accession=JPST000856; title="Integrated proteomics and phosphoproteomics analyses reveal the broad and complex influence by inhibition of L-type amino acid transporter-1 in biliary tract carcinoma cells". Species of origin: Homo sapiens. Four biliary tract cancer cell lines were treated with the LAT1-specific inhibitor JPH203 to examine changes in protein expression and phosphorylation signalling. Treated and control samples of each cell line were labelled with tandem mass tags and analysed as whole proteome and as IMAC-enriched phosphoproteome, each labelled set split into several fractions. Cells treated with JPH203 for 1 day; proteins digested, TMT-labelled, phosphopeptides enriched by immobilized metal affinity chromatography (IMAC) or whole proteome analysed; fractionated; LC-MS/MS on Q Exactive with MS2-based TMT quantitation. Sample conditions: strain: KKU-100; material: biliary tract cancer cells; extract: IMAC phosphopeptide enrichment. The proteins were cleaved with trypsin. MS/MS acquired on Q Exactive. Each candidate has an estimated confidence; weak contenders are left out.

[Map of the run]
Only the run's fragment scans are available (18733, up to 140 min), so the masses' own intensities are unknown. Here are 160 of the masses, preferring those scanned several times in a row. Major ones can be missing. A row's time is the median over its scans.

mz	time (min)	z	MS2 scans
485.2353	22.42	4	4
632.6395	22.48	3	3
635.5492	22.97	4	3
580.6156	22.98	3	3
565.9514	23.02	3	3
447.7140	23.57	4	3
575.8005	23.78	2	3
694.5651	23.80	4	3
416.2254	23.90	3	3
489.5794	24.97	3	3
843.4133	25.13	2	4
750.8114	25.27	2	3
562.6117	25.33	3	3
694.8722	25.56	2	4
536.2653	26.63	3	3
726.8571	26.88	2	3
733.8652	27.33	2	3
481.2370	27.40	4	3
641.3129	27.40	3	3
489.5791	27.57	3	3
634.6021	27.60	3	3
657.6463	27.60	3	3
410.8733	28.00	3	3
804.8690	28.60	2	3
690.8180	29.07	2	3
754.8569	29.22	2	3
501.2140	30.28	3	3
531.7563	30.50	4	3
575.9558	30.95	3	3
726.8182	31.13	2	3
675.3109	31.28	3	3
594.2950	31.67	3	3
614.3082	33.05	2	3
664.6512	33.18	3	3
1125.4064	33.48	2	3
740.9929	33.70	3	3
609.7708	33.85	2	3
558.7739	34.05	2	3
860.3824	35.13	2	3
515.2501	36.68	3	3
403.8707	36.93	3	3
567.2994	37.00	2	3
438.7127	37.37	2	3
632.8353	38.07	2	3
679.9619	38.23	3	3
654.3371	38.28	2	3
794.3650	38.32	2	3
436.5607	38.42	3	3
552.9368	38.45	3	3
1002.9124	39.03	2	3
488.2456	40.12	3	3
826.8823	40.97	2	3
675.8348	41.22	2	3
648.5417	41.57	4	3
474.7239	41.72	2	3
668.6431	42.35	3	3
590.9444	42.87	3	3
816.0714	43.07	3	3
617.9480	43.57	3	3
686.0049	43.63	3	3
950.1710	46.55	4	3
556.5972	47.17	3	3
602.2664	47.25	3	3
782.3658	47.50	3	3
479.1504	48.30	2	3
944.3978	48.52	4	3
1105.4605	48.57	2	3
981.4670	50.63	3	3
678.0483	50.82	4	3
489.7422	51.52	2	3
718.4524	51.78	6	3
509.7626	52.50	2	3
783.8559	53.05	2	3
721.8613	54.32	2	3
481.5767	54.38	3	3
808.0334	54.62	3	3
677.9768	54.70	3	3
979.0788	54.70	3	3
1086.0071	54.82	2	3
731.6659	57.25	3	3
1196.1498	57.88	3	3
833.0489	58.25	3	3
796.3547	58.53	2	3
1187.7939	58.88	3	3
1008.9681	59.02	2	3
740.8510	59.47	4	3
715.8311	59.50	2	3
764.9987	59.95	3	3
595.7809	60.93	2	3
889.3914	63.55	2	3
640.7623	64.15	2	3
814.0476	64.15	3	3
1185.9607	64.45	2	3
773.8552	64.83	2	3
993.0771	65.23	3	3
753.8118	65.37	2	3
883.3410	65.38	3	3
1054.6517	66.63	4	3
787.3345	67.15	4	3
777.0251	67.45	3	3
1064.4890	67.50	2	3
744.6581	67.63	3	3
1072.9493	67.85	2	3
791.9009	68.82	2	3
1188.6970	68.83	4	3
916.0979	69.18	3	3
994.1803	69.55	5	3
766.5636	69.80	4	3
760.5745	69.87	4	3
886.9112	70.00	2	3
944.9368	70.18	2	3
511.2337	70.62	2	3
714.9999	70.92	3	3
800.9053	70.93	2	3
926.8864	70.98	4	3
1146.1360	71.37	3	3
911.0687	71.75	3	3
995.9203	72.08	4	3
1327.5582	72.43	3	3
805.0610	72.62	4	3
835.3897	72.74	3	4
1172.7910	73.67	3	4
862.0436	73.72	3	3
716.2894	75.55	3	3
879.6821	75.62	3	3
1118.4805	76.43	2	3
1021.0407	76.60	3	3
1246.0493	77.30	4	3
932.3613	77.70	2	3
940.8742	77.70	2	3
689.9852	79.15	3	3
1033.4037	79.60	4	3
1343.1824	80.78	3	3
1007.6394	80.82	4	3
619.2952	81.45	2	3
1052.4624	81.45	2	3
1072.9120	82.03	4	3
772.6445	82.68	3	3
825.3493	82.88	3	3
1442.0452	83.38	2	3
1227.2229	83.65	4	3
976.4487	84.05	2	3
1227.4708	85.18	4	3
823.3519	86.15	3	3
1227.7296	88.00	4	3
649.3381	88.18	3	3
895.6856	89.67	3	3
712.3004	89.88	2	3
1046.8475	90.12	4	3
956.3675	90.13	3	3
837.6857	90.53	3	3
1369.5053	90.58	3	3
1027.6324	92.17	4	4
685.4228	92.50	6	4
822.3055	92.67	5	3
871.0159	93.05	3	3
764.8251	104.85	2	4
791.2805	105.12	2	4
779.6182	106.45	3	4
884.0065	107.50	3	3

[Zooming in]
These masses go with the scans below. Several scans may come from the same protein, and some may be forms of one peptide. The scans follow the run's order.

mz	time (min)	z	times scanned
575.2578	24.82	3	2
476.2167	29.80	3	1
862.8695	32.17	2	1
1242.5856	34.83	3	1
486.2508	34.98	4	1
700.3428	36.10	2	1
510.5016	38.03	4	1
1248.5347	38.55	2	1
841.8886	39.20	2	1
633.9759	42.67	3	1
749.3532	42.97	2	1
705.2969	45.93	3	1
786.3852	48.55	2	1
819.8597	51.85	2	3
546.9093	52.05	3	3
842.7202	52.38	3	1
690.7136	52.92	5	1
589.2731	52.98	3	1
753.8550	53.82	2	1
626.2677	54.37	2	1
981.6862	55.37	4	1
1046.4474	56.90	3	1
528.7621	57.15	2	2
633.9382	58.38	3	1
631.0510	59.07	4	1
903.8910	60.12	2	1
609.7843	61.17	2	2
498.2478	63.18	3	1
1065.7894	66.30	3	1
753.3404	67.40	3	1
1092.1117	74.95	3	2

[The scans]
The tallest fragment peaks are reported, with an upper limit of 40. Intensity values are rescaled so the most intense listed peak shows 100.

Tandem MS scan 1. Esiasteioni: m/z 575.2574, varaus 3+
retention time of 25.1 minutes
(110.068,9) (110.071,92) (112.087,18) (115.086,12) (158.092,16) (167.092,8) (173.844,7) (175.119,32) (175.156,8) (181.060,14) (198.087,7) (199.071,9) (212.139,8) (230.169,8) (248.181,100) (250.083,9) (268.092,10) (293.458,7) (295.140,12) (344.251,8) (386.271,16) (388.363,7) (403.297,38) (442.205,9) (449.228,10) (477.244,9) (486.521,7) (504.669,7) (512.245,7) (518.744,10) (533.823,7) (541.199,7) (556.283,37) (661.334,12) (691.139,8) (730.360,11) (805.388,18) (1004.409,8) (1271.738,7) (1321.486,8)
Assignment: no confident match

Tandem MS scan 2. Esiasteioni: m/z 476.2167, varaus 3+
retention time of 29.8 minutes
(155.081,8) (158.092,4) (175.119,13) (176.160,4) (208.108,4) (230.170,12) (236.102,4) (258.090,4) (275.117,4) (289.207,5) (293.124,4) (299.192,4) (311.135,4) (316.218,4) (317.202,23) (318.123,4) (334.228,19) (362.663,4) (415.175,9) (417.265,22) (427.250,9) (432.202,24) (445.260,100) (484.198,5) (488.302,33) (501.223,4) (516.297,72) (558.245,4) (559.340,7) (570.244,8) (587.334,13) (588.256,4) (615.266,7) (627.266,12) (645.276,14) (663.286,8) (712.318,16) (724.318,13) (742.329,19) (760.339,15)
Assignment: [TMT6plex]-SQAAPGSS[Phospho]PC[Carbamidomethyl]R
Est. probability: 85%
Other candidates: [TMT6plex]-SQAAPGS[Phospho]SPC[Carbamidomethyl]R (confidence 15%)
Source protein: Actin filament-associated protein 1 (AFAP1, Q8N556)
Marked peaks, assuming the first:
  445.260 b2
  516.297 b3
  488.302 a3
  432.202 y3
  317.202 b1
  417.265 a2
  742.329 y7-H3PO4
  645.276 y6-H3PO4
  587.334 b4
  175.119 y1
  230.170 tag ion
  415.175 y3-NH3
  427.250 b2-H2O
  155.081 int PG
  559.340 a4
  289.207 a1
  588.256 y5-H3PO4
  158.092 y1-NH3
  258.090 int PC[Carbamidomethyl]
  318.123 y2-NH3
  501.223 y4-H3PO4

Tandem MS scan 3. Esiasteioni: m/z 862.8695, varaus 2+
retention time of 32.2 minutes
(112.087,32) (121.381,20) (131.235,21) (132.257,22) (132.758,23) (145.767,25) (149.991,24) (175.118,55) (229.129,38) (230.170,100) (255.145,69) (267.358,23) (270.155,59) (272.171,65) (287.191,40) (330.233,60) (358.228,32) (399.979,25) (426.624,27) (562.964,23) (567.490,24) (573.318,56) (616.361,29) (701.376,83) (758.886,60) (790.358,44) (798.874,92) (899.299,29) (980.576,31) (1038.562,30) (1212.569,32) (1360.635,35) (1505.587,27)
Assignment: [TMT6plex]-GASQAGM[Oxidation]T[Phospho]GYGM[Oxidation]PR
Est. probability: 80%
Other candidates: [TMT6plex]-GASQAGM[Oxidation]TGY[Phospho]GM[Oxidation]PR (confidence 10%)
Source protein: Transgelin-2 (TAGLN2, P37802) (or a close relative)
Marked peaks, assuming the first:
  230.170 tag ion
  701.376 b6
  255.145 y2-NH3
  272.171 y2
  330.233 a2
  573.318 b4
  175.118 y1
  287.191 b1
  358.228 b2
  112.087 imm(R-NH3)

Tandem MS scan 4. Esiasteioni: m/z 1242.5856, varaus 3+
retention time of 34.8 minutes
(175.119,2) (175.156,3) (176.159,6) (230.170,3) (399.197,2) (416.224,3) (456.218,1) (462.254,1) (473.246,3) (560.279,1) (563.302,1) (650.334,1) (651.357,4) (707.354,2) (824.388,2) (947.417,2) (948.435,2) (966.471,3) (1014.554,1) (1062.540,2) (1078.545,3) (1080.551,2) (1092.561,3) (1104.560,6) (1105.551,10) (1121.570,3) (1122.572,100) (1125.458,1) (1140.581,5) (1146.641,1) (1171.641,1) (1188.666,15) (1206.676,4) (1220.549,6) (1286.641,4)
Assignment: unidentified

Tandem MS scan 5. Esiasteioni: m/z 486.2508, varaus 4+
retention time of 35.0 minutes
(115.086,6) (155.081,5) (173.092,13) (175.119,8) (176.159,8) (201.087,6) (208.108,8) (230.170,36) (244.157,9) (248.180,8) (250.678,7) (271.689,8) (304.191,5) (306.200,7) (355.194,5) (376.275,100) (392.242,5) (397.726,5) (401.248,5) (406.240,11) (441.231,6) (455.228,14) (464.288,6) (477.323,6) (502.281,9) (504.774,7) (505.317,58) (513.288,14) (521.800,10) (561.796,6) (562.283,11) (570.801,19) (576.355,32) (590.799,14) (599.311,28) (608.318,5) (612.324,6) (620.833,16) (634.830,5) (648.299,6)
Assignment: [TMT6plex]-RRS[Phospho]AEVDDGAAEK[TMT6plex]
Est. probability: 99%
Other candidates: none in contention
Source protein: HEAT repeat-containing protein 5A (HEATR5A, Q86XA9)
Marked peaks:
  376.275 y1
  505.317 y2
  230.170 tag ion
  576.355 y3
  599.311 b9-H3PO4 2+
  570.801 b8-H3PO4 2+
  513.288 b7-H3PO4 2+
  455.228 b5 2+
  173.092 int AE-CO
  406.240 b5-H3PO4 2+
  244.157 y2-H2O 2+
  271.689 b2 2+
  306.200 b3-H3PO4 2+
  201.087 int AE
  648.299 b9 2+
  634.830 b10-H3PO4 2+

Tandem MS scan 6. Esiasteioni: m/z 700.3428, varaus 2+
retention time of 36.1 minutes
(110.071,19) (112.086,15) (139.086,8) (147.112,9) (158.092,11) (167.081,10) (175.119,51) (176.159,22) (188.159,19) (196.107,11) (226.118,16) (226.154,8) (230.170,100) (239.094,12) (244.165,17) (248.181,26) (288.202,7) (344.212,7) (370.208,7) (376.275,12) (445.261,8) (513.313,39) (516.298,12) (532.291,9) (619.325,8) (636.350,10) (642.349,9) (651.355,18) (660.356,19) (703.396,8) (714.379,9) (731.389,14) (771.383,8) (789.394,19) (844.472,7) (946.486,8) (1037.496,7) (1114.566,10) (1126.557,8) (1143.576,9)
Assignment: [TMT6plex]-NTSSST[Phospho]PQLR
Est. probability: 80%
Other candidates: [TMT6plex]-NTSSS[Phospho]TPQLR (confidence 15%)
Source protein: Transient receptor potential cation channel subfamily M member 7 (TRPM7, Q96QT4)
Marked peaks, assuming the first:
  230.170 tag ion
  175.119 y1
  513.313 y4
  789.394 b6-H3PO4
  651.355 p-H3PO4 2+
  112.086 imm(R-NH3)
  158.092 y1-NH3
  532.291 b3
  619.325 b4
  445.261 b2
  344.212 b1
  288.202 y2

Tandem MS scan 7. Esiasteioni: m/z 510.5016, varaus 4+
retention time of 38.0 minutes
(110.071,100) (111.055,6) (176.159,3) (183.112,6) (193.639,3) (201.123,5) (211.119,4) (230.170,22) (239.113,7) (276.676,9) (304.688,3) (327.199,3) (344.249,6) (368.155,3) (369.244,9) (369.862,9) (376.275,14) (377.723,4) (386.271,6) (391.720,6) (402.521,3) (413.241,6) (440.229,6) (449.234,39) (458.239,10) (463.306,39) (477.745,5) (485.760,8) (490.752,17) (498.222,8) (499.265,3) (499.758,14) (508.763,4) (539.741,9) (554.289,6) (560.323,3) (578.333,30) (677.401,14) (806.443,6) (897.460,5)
Assignment: [TMT6plex]-RPS[Phospho]TEDTHEVDSK[TMT6plex]
Est. probability: 90%
Other candidates: [TMT6plex]-RPST[Phospho]EDTHEVDSK[TMT6plex] (confidence 5%)
Source protein: Transient receptor potential cation channel subfamily M member 7 (TRPM7, Q96QT4)
Marked peaks, assuming the first:
  110.071 imm(H)
  463.306 y2
  449.234 b6-H3PO4 2+
  578.333 y3
  230.170 tag ion
  677.401 y4
  499.758 b7-H3PO4 2+
  376.275 y1
  539.741 b7-H2O 2+
  276.676 b3-H3PO4 2+
  498.222 b6 2+
  239.113 int TH
  806.443 y5
  391.720 b5-H3PO4 2+
  386.271 b1
  897.460 b6-H3PO4
  211.119 int TH-CO
  560.323 y3-H2O
  327.199 b4-H3PO4 2+
  368.155 int THE
  193.639 b1 2+

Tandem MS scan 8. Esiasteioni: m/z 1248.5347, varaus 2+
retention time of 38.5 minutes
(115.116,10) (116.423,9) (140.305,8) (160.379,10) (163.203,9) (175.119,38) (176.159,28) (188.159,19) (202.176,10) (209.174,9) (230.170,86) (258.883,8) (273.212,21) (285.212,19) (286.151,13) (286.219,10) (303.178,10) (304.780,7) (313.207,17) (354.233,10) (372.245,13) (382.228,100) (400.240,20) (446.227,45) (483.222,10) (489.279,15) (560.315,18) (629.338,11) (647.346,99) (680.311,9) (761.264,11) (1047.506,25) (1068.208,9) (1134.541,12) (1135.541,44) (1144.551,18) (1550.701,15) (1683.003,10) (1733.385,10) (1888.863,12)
Assignment: [TMT6plex]-M[Oxidation]S[Phospho]PM[Oxidation]GTASGSNSPTSDSASVQR
Est. probability: 85%
Other candidates: none in contention
Source protein: AN1-type zinc finger protein 5 (ZFAND5, O76080)
Marked peaks:
  647.346 y6
  230.170 tag ion
  446.227 b2-H3PO4
  175.119 y1
  1047.506 y10
  560.315 y5
  1550.701 y16
  489.279 y4
  286.151 y2-NH3
  1134.541 y11
  1888.863 y20-CH4SO
  629.338 y6-H2O
  303.178 y2

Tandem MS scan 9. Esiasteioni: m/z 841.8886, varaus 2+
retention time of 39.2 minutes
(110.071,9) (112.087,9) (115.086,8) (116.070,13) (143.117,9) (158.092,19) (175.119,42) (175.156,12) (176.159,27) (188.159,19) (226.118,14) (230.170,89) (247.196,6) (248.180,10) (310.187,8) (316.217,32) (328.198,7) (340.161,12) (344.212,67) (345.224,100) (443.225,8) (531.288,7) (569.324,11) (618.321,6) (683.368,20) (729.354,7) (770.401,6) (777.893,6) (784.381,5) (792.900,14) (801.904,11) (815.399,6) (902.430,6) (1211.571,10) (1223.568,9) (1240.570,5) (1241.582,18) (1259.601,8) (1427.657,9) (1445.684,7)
Assignment: [TMT6plex]-NPQNSS[Phospho]QSADGLR
Est. probability: 98%
Other candidates: none in contention
Source protein: Splicing factor U2AF 35 kDa subunit (U2AF1, Q01081)
Marked peaks:
  345.224 y3
  230.170 tag ion
  344.212 b1
  175.119 y1
  316.217 a1
  683.368 b4
  158.092 y1-NH3
  1241.582 y12-H3PO4
  792.900 p-H3PO4 2+
  226.118 int PQ
  340.161 int PQN
  569.324 b3
  112.087 imm(R-NH3)
  443.225 y4-NH3
  531.288 y5
  328.198 y3-NH3
  729.354 y7-NH3
  770.401 b5
  815.399 y8-H3PO4
  902.430 y9-H3PO4
  618.321 y6
  1240.570 b10-H3PO4

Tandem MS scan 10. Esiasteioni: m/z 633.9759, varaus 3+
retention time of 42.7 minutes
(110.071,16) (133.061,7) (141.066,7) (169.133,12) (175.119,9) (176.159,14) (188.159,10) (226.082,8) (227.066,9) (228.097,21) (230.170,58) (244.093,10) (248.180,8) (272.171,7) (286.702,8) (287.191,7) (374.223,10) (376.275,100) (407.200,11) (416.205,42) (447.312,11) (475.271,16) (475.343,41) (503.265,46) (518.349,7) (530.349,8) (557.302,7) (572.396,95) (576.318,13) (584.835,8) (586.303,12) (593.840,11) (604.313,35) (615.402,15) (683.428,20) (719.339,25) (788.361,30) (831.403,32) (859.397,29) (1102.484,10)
Assignment: [TMT6plex]-GSETDS[Phospho]AQDQPVK[TMT6plex]
Est. probability: 99%
Other candidates: none in contention
Source protein: Glycylpeptide N-tetradecanoyltransferase 1 (NMT1, P30419)
Marked peaks:
  376.275 y1
  572.396 y3
  230.170 tag ion
  503.265 b3
  475.343 y2
  604.313 b4
  788.361 b6-H3PO4
  859.397 b7-H3PO4
  719.339 b5
  683.428 y4-NH3
  475.271 a3
  576.318 a4
  586.303 b4-H2O
  374.223 b2
  244.093 int QD
  1102.484 b9-H3PO4
  286.702 y3 2+
  287.191 b1

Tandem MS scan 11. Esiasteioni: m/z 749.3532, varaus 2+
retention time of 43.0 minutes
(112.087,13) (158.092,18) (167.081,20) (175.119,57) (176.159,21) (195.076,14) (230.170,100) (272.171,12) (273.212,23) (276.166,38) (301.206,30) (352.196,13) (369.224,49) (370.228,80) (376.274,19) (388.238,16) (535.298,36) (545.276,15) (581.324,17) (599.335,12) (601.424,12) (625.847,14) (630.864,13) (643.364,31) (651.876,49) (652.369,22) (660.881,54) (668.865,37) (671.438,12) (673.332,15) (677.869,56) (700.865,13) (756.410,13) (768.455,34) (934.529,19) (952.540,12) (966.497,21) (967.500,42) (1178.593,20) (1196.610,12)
Assignment: [TMT6plex]-AS[Phospho]PNPVAM[Oxidation]ETR
Est. probability: 90%
Other candidates: [TMT6plex]-ASPNPVAM[Oxidation]ET[Phospho]R (confidence 5%)
Source protein: Histone deacetylase complex subunit SAP130 (SAP130, Q9H0E3)
Marked peaks, assuming the first:
  230.170 tag ion
  370.228 b2-H3PO4
  175.119 y1
  276.166 y2
  301.206 b1
  273.212 a1
  966.497 y9-CH4SO
  158.092 y1-NH3
  581.324 b4-H3PO4
  112.087 imm(R-NH3)

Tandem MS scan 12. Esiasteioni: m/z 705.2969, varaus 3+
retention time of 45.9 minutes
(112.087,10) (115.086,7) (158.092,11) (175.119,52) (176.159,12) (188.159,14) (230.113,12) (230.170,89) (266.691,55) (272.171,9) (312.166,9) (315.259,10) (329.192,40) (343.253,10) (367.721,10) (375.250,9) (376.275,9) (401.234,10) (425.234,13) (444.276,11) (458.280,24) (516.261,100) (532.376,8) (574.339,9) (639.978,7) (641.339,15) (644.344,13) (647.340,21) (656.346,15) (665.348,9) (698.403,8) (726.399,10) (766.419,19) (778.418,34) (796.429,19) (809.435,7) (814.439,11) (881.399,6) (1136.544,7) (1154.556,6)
Assignment: [TMT6plex]-LDADS[Phospho]DS[Phospho]GDDSDK[TMT6plex]R
Est. probability: 95%
Other candidates: none in contention
Source protein: Isoform 3 of Kinesin-like protein KIF1B (KIF1B, O60333-3)
Marked peaks:
  230.170 tag ion
  266.691 y2 2+
  175.119 y1
  458.280 b2
  644.344 b4
  425.234 y5 2+
  158.092 y1-NH3
  343.253 b1
  112.087 imm(R-NH3)
  367.721 y4 2+
  315.259 a1
  532.376 y2

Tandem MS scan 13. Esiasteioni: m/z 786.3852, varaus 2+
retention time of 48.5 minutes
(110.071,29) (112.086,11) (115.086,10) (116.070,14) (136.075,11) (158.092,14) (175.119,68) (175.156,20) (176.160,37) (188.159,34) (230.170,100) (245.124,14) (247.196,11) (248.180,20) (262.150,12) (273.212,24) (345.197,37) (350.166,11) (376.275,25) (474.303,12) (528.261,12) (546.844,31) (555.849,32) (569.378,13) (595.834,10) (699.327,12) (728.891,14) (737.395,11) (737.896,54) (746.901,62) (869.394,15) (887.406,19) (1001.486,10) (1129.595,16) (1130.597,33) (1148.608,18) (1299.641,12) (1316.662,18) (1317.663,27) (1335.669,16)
Assignment: [TMT6plex]-DGGS[Phospho]GNSTIIVSR
Est. probability: 80%
Other candidates: [TMT6plex]-DGGSGNS[Phospho]TIIVSR (confidence 10%); [TMT6plex]-DGGSGNST[Phospho]IIVSR (confidence 10%)
Source protein: E3 ubiquitin-protein ligase HUWE1 (HUWE1, Q7Z6Z7)
Marked peaks, assuming the first:
  230.170 tag ion
  175.119 y1
  345.197 b1
  887.406 b8-H3PO4
  1129.595 y12-H3PO4
  158.092 y1-NH3
  245.124 y2-NH3
  569.378 y5-H2O
  699.327 b6-H3PO4
  474.303 y4
  262.150 y2
  528.261 b4-H3PO4
  737.395 p-H3PO4 2+
  112.086 imm(R-NH3)

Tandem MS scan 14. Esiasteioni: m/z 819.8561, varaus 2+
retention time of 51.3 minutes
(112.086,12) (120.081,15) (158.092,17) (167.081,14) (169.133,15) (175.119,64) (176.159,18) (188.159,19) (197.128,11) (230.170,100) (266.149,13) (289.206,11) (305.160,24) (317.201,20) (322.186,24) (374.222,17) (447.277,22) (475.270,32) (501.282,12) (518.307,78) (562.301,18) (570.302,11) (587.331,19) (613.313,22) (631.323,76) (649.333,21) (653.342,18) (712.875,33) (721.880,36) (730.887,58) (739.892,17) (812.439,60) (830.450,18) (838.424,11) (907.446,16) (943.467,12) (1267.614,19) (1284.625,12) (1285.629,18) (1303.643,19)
Assignment: [TMT6plex]-SGTSS[Phospho]PQS[Phospho]PVFR
Est. probability: 90%
Other candidates: none in contention
Source protein: Actin filament-associated protein 1 (AFAP1, Q8N556)
Marked peaks:
  230.170 tag ion
  518.307 y4
  631.323 b5-H3PO4
  175.119 y1
  812.439 y7-H3PO4
  475.270 b3
  305.160 y2-NH3
  322.186 y2
  447.277 a3
  317.201 b1
  587.331 y5-H3PO4
  562.301 b4
  374.222 b2
  158.092 y1-NH3
  169.133 int PV-CO
  120.081 imm(F)
  112.086 imm(R-NH3)
  501.282 y4-NH3
  197.128 int PV
  289.206 a1

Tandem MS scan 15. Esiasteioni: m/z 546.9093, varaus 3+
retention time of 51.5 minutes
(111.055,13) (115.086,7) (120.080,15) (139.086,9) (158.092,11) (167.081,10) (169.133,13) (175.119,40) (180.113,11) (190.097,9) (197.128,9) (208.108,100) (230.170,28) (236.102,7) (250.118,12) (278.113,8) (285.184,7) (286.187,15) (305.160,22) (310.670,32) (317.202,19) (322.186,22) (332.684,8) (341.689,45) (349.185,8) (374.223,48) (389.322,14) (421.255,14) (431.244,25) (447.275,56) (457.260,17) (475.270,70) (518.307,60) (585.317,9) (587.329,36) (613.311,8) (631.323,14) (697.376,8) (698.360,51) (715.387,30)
Same neutral mass as scan 14, in a different charge state and at about the same time. Shared peaks include that scan's b1, b2, b3, y1, y2 and y4.
Assignment: [TMT6plex]-SGTSS[Phospho]PQS[Phospho]PVFR
Est. probability: 80%
Other candidates: [TMT6plex]-SGTS[Phospho]SPQS[Phospho]PVFR (confidence 15%)
Source protein: Actin filament-associated protein 1 (AFAP1, Q8N556)
Marked peaks, assuming the first:
  475.270 b3
  518.307 y4
  447.275 a3
  374.223 b2
  175.119 y1
  587.329 y5-H3PO4
  715.387 y6-H3PO4
  230.170 tag ion
  305.160 y2-NH3
  322.186 y2
  317.202 b1
  457.260 b3-H2O
  120.080 imm(F)
  631.323 b5-H3PO4
  421.255 y3
  169.133 int PV-CO
  158.092 y1-NH3
  197.128 int PV

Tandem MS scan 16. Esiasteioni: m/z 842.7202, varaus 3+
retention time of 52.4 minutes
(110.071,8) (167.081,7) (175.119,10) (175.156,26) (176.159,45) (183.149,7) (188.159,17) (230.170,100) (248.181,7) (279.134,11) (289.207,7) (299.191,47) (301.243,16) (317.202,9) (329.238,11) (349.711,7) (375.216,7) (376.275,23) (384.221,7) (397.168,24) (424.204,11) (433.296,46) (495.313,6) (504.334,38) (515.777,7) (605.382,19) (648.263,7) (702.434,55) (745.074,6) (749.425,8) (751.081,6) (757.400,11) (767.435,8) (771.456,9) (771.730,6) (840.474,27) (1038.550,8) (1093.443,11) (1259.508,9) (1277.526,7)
Assignment: [TMT6plex]-S[Phospho]PQRSPLQSAES[Phospho]S[Phospho]PTAGK[TMT6plex]
Est. probability: 30%
Other candidates: [TMT6plex]-S[Phospho]PQRSPLQS[Phospho]AESS[Phospho]PTAGK[TMT6plex] (confidence 20%); [TMT6plex]-SPQRS[Phospho]PLQSAES[Phospho]S[Phospho]PTAGK[TMT6plex] (confidence 15%); [TMT6plex]-SPQRS[Phospho]PLQS[Phospho]AESS[Phospho]PTAGK[TMT6plex] (confidence 10%)
Source protein: Testis-expressed protein 2 (TEX2, Q8IWB9), if the peptide is right
Marked peaks, assuming the first:
  230.170 tag ion
  702.434 y5
  433.296 y2
  504.334 y3
  397.168 b1
  376.275 y1
  605.382 y4
  424.204 b5-H2O 2+
  771.456 y6-H3PO4
  767.435 b5-H3PO4
  384.221 b5-H3PO4 2+

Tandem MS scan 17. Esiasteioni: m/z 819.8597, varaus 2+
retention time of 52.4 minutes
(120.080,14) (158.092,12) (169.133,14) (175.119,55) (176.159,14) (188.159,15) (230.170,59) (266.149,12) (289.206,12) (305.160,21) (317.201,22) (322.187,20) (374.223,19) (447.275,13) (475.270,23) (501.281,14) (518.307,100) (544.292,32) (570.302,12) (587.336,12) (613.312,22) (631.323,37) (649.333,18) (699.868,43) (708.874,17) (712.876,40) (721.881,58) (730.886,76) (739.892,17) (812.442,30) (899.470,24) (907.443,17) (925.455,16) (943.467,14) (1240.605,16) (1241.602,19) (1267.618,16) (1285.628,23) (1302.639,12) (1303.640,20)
Same precursor as scan 14. A modification may sit on another residue here, which would move the fragments between the two sites. The peaks in common include scan 14's b1, b2, b3, y1, y2 and y4.
Assignment: [TMT6plex]-SGTS[Phospho]SPQS[Phospho]PVFR
Est. probability: 85%
Other candidates: [TMT6plex]-SGTSS[Phospho]PQS[Phospho]PVFR (confidence 15%)
Source protein: Actin filament-associated protein 1 (AFAP1, Q8N556)
Marked peaks, assuming the first:
  518.307 y4
  230.170 tag ion
  175.119 y1
  631.323 b5-H3PO4
  544.292 b4-H3PO4
  812.442 y7-H3PO4
  899.470 y8-H3PO4
  475.270 b3
  317.201 b1
  305.160 y2-NH3
  322.187 y2
  374.223 b2
  501.281 y4-NH3
  120.080 imm(F)
  447.275 a3
  158.092 y1-NH3
  289.206 a1

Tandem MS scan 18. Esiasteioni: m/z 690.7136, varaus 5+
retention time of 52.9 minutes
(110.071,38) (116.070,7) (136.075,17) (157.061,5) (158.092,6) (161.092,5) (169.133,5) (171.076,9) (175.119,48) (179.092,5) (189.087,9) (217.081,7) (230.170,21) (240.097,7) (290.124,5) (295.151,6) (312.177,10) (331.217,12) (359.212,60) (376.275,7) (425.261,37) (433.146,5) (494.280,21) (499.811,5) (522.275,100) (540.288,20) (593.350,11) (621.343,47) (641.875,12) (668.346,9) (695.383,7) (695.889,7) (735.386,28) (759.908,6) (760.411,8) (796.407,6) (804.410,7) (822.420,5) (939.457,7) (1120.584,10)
Assignment: [TMT6plex]-EYVNSTS[Phospho]EESHDEDEIRPVQQQDLHR
Est. probability: 40%
Other candidates: [TMT6plex]-EYVNSTSEES[Phospho]HDEDEIRPVQQQDLHR (confidence 30%); [TMT6plex]-EYVNST[Phospho]SEESHDEDEIRPVQQQDLHR (confidence 25%)
Source protein: Outer mitochondrial transmembrane helix translocase (ATAD1, Q8NBU5)
Marked peaks, assuming the first:
  522.275 b2
  359.212 b1
  175.119 y1
  621.343 b3
  110.071 imm(H)
  425.261 y3
  735.386 b4
  230.170 tag ion
  494.280 a2
  540.288 y4
  136.075 imm(Y)
  331.217 a1
  593.350 a3
  1120.584 y9
  312.177 y2
  189.087 int ST
  668.346 y5
  171.076 int ST-H2O
  760.411 y12 2+ 13C
  695.889 y11 2+ 13C
  695.383 y11 2+
  804.410 b5-H2O
  217.081 int ES
  939.457 y15 2+
  796.407 y6
  295.151 y2-NH3
  158.092 y1-NH3
  759.908 y12 2+
  822.420 b5
  161.092 int ST-CO

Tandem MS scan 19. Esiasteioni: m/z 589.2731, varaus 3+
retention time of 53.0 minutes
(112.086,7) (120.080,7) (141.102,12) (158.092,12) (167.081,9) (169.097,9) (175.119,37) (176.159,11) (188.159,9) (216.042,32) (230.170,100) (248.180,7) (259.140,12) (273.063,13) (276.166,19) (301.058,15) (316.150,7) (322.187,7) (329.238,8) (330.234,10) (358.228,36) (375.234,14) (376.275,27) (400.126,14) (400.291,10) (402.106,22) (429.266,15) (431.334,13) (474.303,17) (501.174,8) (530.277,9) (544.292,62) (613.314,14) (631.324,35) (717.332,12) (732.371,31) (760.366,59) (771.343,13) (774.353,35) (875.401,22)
Assignment: [TMT6plex]-QADSEMTGY[Phospho]VVTR
Est. probability: 99%
Other candidates: none in contention
Source protein: Mitogen-activated protein kinase 12 (MAPK12, P53778)
Marked peaks:
  230.170 tag ion
  544.292 b3
  760.366 b5
  175.119 y1
  358.228 b1
  774.353 y6
  631.324 b4
  216.042 imm(Y(ph))
  732.371 a5
  402.106 int TGY[Phospho]
  875.401 y7
  276.166 y2
  474.303 y4
  429.266 b2
  301.058 int GY[Phospho]
  613.314 b4-H2O
  375.234 y3
  400.126 int GY[Phospho]V
  273.063 int GY[Phospho]-CO
  717.332 y5
  158.092 y1-NH3
  259.140 y2-NH3
  330.234 a1
  501.174 int TGY[Phospho]V
  112.086 imm(R-NH3)

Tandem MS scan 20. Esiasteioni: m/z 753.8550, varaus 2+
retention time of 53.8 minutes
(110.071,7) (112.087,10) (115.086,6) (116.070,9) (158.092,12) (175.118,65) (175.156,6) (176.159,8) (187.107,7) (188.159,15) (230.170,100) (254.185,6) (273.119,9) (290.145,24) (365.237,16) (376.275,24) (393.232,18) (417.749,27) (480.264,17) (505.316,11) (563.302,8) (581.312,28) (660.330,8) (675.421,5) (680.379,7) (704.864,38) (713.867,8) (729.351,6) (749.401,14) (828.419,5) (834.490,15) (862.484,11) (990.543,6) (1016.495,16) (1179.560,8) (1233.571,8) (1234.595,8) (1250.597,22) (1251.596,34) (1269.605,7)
Assignment: [TMT6plex]-YSTVS[Phospho]LQEDR
Est. probability: 99%
Other candidates: none in contention
Source protein: Hyccin 2 (HYCC2, Q8IXS8)
Marked peaks:
  230.170 tag ion
  175.118 y1
  704.864 p-H3PO4 2+
  581.312 b3
  290.145 y2
  393.232 b1
  480.264 b2
  1016.495 y9-H3PO4
  365.237 a1
  749.401 b5-H3PO4
  158.092 y1-NH3
  862.484 b6-H3PO4
  112.087 imm(R-NH3)
  273.119 y2-NH3
  563.302 b3-H2O
  660.330 y5
  680.379 b4
  990.543 b7-H3PO4
  729.351 y6-H3PO4
  828.419 y7-H3PO4

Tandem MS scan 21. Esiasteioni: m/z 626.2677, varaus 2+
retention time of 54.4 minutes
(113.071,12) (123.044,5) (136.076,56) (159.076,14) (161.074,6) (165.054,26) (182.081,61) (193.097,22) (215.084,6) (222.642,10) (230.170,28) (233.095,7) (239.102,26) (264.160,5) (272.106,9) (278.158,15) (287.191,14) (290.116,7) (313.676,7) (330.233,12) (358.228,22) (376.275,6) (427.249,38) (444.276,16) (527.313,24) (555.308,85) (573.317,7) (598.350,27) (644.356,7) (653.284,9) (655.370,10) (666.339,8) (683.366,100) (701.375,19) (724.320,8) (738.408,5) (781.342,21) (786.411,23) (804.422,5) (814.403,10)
Assignment: [TMT6plex]-GAS[Phospho]QAGMTGY
Est. probability: 99%
Other candidates: none in contention
Source protein: Transgelin-2 (TAGLN2, P37802) (or a close relative)
Marked peaks:
  683.366 b6-H3PO4
  555.308 b4-H3PO4
  182.081 y1
  136.076 imm(Y)
  427.249 b3-H3PO4
  230.170 tag ion
  239.102 y2
  358.228 b2
  781.342 b6
  159.076 int TG
  287.191 b1
  330.233 a2
  814.403 b7-H3PO4
  653.284 b4
  272.106 int GMT-H2O
  724.320 b5
  290.116 int GMT
  233.095 int MT
  215.084 int MT-H2O

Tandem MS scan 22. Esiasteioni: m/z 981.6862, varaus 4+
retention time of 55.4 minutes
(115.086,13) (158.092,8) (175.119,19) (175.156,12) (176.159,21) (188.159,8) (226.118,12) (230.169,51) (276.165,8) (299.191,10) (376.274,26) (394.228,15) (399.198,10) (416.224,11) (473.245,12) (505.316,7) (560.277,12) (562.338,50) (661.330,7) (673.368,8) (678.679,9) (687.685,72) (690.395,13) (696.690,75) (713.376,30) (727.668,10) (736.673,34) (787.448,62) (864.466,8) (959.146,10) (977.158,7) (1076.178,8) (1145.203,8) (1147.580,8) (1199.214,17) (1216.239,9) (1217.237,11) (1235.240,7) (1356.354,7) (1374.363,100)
Assignment: [TMT6plex]-REES[Phospho]PM[Oxidation]DVDQPS[Phospho]PSAQDTQSIASDGTPQGEK[TMT6plex] picked at isotope +2
Est. probability: 25%
Other candidates: [TMT6plex]-REES[Phospho]PM[Oxidation]DVDQPSPS[Phospho]AQDTQSIASDGTPQGEK[TMT6plex] picked at isotope +2 (confidence 5%); [TMT6plex]-REES[Phospho]PM[Oxidation]DVDQPSPSAQDTQS[Phospho]IASDGTPQGEK[TMT6plex] picked at isotope +2 (confidence 5%)
Source protein: E3 ubiquitin-protein ligase HUWE1 (HUWE1, Q7Z6Z7), if the peptide is right
Marked peaks, assuming the first:
  787.448 y5
  230.169 tag ion
  562.338 y3
  713.376 b4-H3PO4
  376.274 y1
  394.228 y5 2+
  690.395 y4
  673.368 y4-NH3
  1147.580 y9
  505.316 y2

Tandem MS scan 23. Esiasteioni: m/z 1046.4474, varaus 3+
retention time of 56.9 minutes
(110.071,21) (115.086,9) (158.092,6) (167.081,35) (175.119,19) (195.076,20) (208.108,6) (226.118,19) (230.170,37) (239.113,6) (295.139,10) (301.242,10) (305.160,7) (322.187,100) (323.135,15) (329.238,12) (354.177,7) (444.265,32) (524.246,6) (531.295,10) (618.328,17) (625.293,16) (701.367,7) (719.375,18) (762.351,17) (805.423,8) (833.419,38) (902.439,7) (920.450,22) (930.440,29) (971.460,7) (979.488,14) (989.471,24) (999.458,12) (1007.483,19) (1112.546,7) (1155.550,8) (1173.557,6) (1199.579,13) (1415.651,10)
Assignment: [TMT6plex]-VDSSTNSSPS[Phospho]PQQSESLS[Phospho]PAHTSDFR
Est. probability: 95%
Other candidates: none in contention
Source protein: B-cell CLL/lymphoma 7 protein family member B (BCL7B, Q9BQE9)
Marked peaks:
  322.187 y2
  833.419 b6
  230.170 tag ion
  444.265 b2
  930.440 y8
  989.471 b8-H2O
  920.450 b7
  110.071 imm(H)
  226.118 int PQ
  175.119 y1
  1007.483 b8
  719.375 b5
  618.328 b4
  762.351 y6
  625.293 y5
  979.488 a8
  1199.579 y11-H3PO4
  999.458 y9-H3PO4
  329.238 b1
  531.295 b3
  301.242 a1
  1415.651 y13-H3PO4
  805.423 a6
  902.439 b7-H2O
  1112.546 y10-H3PO4
  305.160 y2-NH3
  701.367 b5-H2O
  354.177 int PQQ
  1173.557 b10-H3PO4
  239.113 int HT
  158.092 y1-NH3
  524.246 y4

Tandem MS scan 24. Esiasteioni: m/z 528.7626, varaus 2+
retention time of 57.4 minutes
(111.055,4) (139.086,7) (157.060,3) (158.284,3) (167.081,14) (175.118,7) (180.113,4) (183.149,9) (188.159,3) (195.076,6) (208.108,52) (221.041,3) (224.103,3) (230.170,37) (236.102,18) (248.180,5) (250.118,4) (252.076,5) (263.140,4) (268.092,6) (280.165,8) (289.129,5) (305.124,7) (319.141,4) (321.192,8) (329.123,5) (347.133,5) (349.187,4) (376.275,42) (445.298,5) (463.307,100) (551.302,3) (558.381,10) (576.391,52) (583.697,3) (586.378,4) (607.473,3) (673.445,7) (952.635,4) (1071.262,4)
Assignment: [Acetyl]-SSS[Phospho]PLSK[TMT6plex]
Est. probability: 75%
Other candidates: [Acetyl]-SS[Phospho]SPLSK[TMT6plex] (confidence 15%)
Source protein: Ubiquitin-like modifier-activating enzyme 1 (UBA1, P22314) (or a close relative)
Marked peaks, assuming the first:
  463.307 y2
  576.391 y3
  376.275 y1
  230.170 tag ion
  558.381 y3-H2O
  673.445 y4
  445.298 y2-H2O

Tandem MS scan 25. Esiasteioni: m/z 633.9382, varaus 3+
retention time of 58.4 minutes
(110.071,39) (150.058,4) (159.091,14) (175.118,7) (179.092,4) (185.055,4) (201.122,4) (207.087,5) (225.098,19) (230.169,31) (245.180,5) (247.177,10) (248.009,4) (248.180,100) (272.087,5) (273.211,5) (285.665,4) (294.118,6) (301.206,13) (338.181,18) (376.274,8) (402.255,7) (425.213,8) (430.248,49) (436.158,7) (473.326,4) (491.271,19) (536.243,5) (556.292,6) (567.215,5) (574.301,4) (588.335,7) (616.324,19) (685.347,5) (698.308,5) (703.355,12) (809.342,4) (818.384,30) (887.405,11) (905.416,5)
Assignment: [TMT6plex]-AEWSDSAQGSESHS[Phospho]L
Est. probability: 85%
Other candidates: [TMT6plex]-AEWSDSAQGSES[Phospho]HSL (confidence 10%)
Source protein: HLA class I histocompatibility antigen, alpha chain E (HLA-E, P13747)
Marked peaks, assuming the first:
  430.248 b2
  110.071 imm(H)
  230.169 tag ion
  818.384 b5
  225.098 int SH
  616.324 b3
  338.181 y3-H3PO4
  159.091 imm(W)
  301.206 b1
  703.355 b4
  887.405 b6-H2O
  425.213 y4-H3PO4
  588.335 a3
  436.158 y3
  402.255 a2
  273.211 a1
  698.308 y7-H3PO4
  685.347 b4-H2O
  905.416 b6
  207.087 int SH-H2O
  201.122 y2-H3PO4

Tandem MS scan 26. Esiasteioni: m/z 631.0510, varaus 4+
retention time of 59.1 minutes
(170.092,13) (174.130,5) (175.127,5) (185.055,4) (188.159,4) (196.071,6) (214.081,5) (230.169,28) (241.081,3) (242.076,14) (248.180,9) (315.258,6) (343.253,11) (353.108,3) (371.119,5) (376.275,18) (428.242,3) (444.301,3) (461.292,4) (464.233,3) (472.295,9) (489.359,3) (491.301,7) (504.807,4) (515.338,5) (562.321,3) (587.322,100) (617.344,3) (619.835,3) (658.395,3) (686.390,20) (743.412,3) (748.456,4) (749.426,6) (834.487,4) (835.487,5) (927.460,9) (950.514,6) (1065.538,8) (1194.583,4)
Assignment: no reliable match

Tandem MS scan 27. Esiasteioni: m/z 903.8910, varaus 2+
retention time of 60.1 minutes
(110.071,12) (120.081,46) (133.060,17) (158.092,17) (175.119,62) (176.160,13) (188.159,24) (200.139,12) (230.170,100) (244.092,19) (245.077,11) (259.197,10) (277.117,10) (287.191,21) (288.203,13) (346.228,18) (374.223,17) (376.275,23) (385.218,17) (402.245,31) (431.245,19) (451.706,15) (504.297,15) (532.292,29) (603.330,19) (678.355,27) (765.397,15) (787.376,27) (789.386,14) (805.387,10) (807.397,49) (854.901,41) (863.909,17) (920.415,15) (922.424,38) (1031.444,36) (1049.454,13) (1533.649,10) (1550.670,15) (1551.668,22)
Assignment: [TMT6plex]-GSGTAS[Phospho]DDEFENLR
Est. probability: 99%
Other candidates: none in contention
Source protein: E3 ubiquitin-protein ligase HUWE1 (HUWE1, Q7Z6Z7)
Marked peaks:
  230.170 tag ion
  175.119 y1
  807.397 y6
  120.081 imm(F)
  854.901 p-H3PO4 2+
  922.424 y7
  1031.444 b9-H3PO4
  402.245 y3
  532.292 b4
  678.355 y5
  787.376 b7-H3PO4
  287.191 b1
  244.092 int EN
  431.245 b3
  603.330 b5
  346.228 a2
  158.092 y1-NH3
  385.218 y3-NH3
  374.223 b2
  504.297 a4
  789.386 y6-H2O
  288.203 y2
  245.077 int DE
  259.197 a1
  277.117 int EF

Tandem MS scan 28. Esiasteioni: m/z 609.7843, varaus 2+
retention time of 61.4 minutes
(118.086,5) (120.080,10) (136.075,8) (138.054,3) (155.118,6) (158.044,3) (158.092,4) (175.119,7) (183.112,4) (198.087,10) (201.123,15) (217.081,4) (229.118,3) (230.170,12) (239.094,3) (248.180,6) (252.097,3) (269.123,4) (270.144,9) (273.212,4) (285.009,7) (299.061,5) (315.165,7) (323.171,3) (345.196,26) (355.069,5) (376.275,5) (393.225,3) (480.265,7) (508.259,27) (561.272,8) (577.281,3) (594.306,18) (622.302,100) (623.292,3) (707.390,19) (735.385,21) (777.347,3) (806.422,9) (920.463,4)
Assignment: [TMT6plex]-DYNIANT[Phospho]V
Est. probability: 99%
Other candidates: none in contention
Source protein: E3 ubiquitin-protein ligase RNF13 (RNF13, O43567)
Marked peaks:
  622.302 b3
  508.259 b2
  345.196 b1
  735.385 b4
  707.390 a4
  594.306 a3
  201.123 y2-H3PO4
  230.170 tag ion
  806.422 b5
  136.075 imm(Y)
  315.165 y3-H3PO4
  480.265 a2
  118.086 y1
  920.463 b6

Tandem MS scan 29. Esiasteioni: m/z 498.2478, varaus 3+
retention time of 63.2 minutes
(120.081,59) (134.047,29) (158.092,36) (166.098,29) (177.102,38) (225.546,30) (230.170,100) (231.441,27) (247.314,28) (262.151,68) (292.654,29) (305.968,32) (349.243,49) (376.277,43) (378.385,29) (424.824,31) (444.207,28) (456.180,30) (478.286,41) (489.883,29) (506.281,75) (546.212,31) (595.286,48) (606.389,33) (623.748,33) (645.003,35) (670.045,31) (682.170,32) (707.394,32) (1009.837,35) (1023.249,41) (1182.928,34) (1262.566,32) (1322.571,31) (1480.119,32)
Assignment: not identified

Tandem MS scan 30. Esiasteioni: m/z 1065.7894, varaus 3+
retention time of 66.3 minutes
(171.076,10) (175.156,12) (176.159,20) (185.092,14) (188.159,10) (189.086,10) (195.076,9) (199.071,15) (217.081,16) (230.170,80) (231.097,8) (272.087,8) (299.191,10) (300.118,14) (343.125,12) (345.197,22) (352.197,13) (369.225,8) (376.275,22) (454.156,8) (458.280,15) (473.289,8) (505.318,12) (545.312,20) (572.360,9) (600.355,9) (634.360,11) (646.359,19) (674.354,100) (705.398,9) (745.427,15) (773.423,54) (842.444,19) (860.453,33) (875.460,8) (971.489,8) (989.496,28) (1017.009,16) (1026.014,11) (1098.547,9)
Assignment: unidentified

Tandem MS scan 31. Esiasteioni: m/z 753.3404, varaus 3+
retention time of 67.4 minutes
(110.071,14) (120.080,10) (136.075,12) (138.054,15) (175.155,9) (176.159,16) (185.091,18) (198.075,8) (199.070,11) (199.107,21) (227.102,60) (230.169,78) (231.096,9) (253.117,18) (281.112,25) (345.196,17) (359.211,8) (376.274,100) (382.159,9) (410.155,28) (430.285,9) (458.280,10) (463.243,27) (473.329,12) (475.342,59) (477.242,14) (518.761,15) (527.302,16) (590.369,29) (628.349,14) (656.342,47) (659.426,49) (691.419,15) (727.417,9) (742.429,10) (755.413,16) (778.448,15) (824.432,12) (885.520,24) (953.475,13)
Assignment: [TMT6plex]-DLS[Phospho]EVS[Phospho]ETTESTDVK[TMT6plex]
Est. probability: 40%
Other candidates: [TMT6plex]-DLS[Phospho]EVSET[Phospho]TESTDVK[TMT6plex] (confidence 35%); [TMT6plex]-DLS[Phospho]EVSETT[Phospho]ESTDVK[TMT6plex] (confidence 25%)
Source protein: N-alpha-acetyltransferase 10 (NAA10, P41227)
Marked peaks, assuming the first:
  376.274 y1
  230.169 tag ion
  475.342 y2
  656.342 b4-H3PO4
  590.369 y3
  345.196 b1
  527.302 b3-H3PO4
  755.413 b5-H3PO4
  691.419 y4
  778.448 y5
  458.280 b2
  430.285 a2

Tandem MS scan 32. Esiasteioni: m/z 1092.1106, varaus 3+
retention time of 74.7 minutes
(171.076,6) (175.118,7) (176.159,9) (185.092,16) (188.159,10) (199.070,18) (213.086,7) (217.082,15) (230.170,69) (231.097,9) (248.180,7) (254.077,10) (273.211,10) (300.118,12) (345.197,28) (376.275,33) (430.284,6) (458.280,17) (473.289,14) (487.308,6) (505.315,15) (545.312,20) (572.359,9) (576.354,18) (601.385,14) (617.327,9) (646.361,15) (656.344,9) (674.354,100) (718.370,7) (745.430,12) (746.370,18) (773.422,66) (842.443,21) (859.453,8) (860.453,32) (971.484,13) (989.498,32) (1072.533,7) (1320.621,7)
Assignment: [TMT6plex]-DLSEVSETTESTDVK[TMT6plex]DS[Phospho]SEAS[Phospho]DS[Phospho]AS
Est. probability: 5%
Other candidates: [TMT6plex]-DLSEVSETTESTDVK[TMT6plex]DSS[Phospho]EAS[Phospho]DS[Phospho]AS (confidence 5%); [TMT6plex]-DLSEVSETTESTDVK[TMT6plex]DS[Phospho]S[Phospho]EASDS[Phospho]AS (confidence 5%); [TMT6plex]-DLSEVSETTESTDVK[TMT6plex]DS[Phospho]S[Phospho]EAS[Phospho]DSAS (confidence 5%)
Source protein: N-alpha-acetyltransferase 10 (NAA10, P41227), if the peptide is right
Marked peaks, assuming the first:
  674.354 b4
  230.170 tag ion
  773.422 b5
  860.453 b6
  989.498 b7
  345.197 b1
  842.443 b6-H2O
  545.312 b3
  199.070 int SE-H2O
  458.280 b2
  646.361 a4
  217.082 int SE
  473.289 int K[TMT6plex]D
  971.484 b7-H2O
  745.430 a5
  572.359 int DVK[TMT6plex]
  231.097 int ET
  656.344 b4-H2O
  213.086 int ET-H2O
  1320.621 b10
  1072.533 b8-H2O
  430.284 a2

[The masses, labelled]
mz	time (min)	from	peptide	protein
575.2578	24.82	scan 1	unassigned	-
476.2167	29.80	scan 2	[TMT6plex]-SQAAPGSS[Phospho]PC[Carbamidomethyl]R (site uncertain)	AFAP1
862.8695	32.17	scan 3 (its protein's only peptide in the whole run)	[TMT6plex]-GASQAGM[Oxidation]T[Phospho]GYGM[Oxidation]PR (site uncertain)	TAGLN2 (or a close relative) (rests on one peptide)
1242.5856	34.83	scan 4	unassigned	-
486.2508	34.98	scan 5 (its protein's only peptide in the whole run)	[TMT6plex]-RRS[Phospho]AEVDDGAAEK[TMT6plex]	HEATR5A (rests on one peptide)
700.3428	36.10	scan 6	[TMT6plex]-NTSSST[Phospho]PQLR (site uncertain)	TRPM7
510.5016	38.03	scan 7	[TMT6plex]-RPS[Phospho]TEDTHEVDSK[TMT6plex] (site uncertain)	TRPM7
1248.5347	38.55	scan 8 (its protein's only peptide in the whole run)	[TMT6plex]-M[Oxidation]S[Phospho]PM[Oxidation]GTASGSNSPTSDSASVQR	ZFAND5 (rests on one peptide)
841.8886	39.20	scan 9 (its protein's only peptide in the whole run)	[TMT6plex]-NPQNSS[Phospho]QSADGLR	U2AF1 (rests on one peptide)
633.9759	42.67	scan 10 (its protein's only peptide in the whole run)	[TMT6plex]-GSETDS[Phospho]AQDQPVK[TMT6plex]	NMT1 (rests on one peptide)
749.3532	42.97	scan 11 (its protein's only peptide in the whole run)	[TMT6plex]-AS[Phospho]PNPVAM[Oxidation]ETR (site uncertain)	SAP130 (rests on one peptide)
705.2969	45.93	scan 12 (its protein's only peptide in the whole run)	[TMT6plex]-LDADS[Phospho]DS[Phospho]GDDSDK[TMT6plex]R	KIF1B (rests on one peptide)
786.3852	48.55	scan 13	[TMT6plex]-DGGS[Phospho]GNSTIIVSR (site uncertain)	HUWE1
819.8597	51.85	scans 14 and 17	[TMT6plex]-SGTSS[Phospho]PQS[Phospho]PVFR	AFAP1
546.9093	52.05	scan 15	[TMT6plex]-SGTSS[Phospho]PQS[Phospho]PVFR (site uncertain)	AFAP1
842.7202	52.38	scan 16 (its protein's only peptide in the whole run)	[TMT6plex]-S[Phospho]PQRSPLQSAES[Phospho]S[Phospho]PTAGK[TMT6plex] (only a guess)	TEX2, if the peptide is right (rests on one peptide)
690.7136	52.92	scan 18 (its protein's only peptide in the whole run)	[TMT6plex]-EYVNSTS[Phospho]EESHDEDEIRPVQQQDLHR (site uncertain)	ATAD1 (rests on one peptide)
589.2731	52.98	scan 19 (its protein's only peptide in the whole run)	[TMT6plex]-QADSEMTGY[Phospho]VVTR	MAPK12 (rests on one peptide)
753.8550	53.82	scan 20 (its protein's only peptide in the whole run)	[TMT6plex]-YSTVS[Phospho]LQEDR	HYCC2 (rests on one peptide)
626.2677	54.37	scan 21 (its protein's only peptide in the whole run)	[TMT6plex]-GAS[Phospho]QAGMTGY	TAGLN2 (or a close relative) (rests on one peptide)
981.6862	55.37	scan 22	[TMT6plex]-REES[Phospho]PM[Oxidation]DVDQPS[Phospho]PSAQDTQSIASDGTPQGEK[TMT6plex] picked at isotope +2 (only a guess)	HUWE1, if the peptide is right
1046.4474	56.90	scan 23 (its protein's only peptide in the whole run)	[TMT6plex]-VDSSTNSSPS[Phospho]PQQSESLS[Phospho]PAHTSDFR	BCL7B (rests on one peptide)
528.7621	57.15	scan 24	[Acetyl]-SSS[Phospho]PLSK[TMT6plex] (site uncertain)	UBA1 (or a close relative)
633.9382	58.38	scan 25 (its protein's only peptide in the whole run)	[TMT6plex]-AEWSDSAQGSESHS[Phospho]L (site uncertain)	HLA-E (rests on one peptide)
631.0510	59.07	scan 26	unassigned	-
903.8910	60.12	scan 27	[TMT6plex]-GSGTAS[Phospho]DDEFENLR	HUWE1
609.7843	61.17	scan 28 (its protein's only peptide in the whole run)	[TMT6plex]-DYNIANT[Phospho]V	RNF13 (rests on one peptide)
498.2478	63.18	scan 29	unassigned	-
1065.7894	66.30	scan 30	unassigned	-
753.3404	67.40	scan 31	[TMT6plex]-DLS[Phospho]EVS[Phospho]ETTESTDVK[TMT6plex] (site uncertain)	NAA10
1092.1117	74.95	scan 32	[TMT6plex]-DLSEVSETTESTDVK[TMT6plex]DS[Phospho]SEAS[Phospho]DS[Phospho]AS (only a guess)	NAA10, if the peptide is right

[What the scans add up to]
- Scans 2, 14, 15 and 17: 2 peptides of Actin filament-associated protein 1 (AFAP1, Q8N556). These scans cover residues 661-672 and 704-714 of its 730 residues.
- Scans 3 and 21: 2 peptides of Transgelin-2 (TAGLN2, P37802). These scans cover residues 183-196 of its 199 residues. Each could also come from a close relative.
- Scans 6 and 7: 2 peptides of Transient receptor potential cation channel subfamily M member 7 (TRPM7, Q96QT4). These scans cover residues 550-559 and 1502-1514 of its 1865 residues.
- Scans 13 and 27: 2 peptides of E3 ubiquitin-protein ligase HUWE1 (HUWE1, Q7Z6Z7). These scans cover residues 1902-1915 and 2359-2371 of its 4374 residues. Scan 22 may belong here too.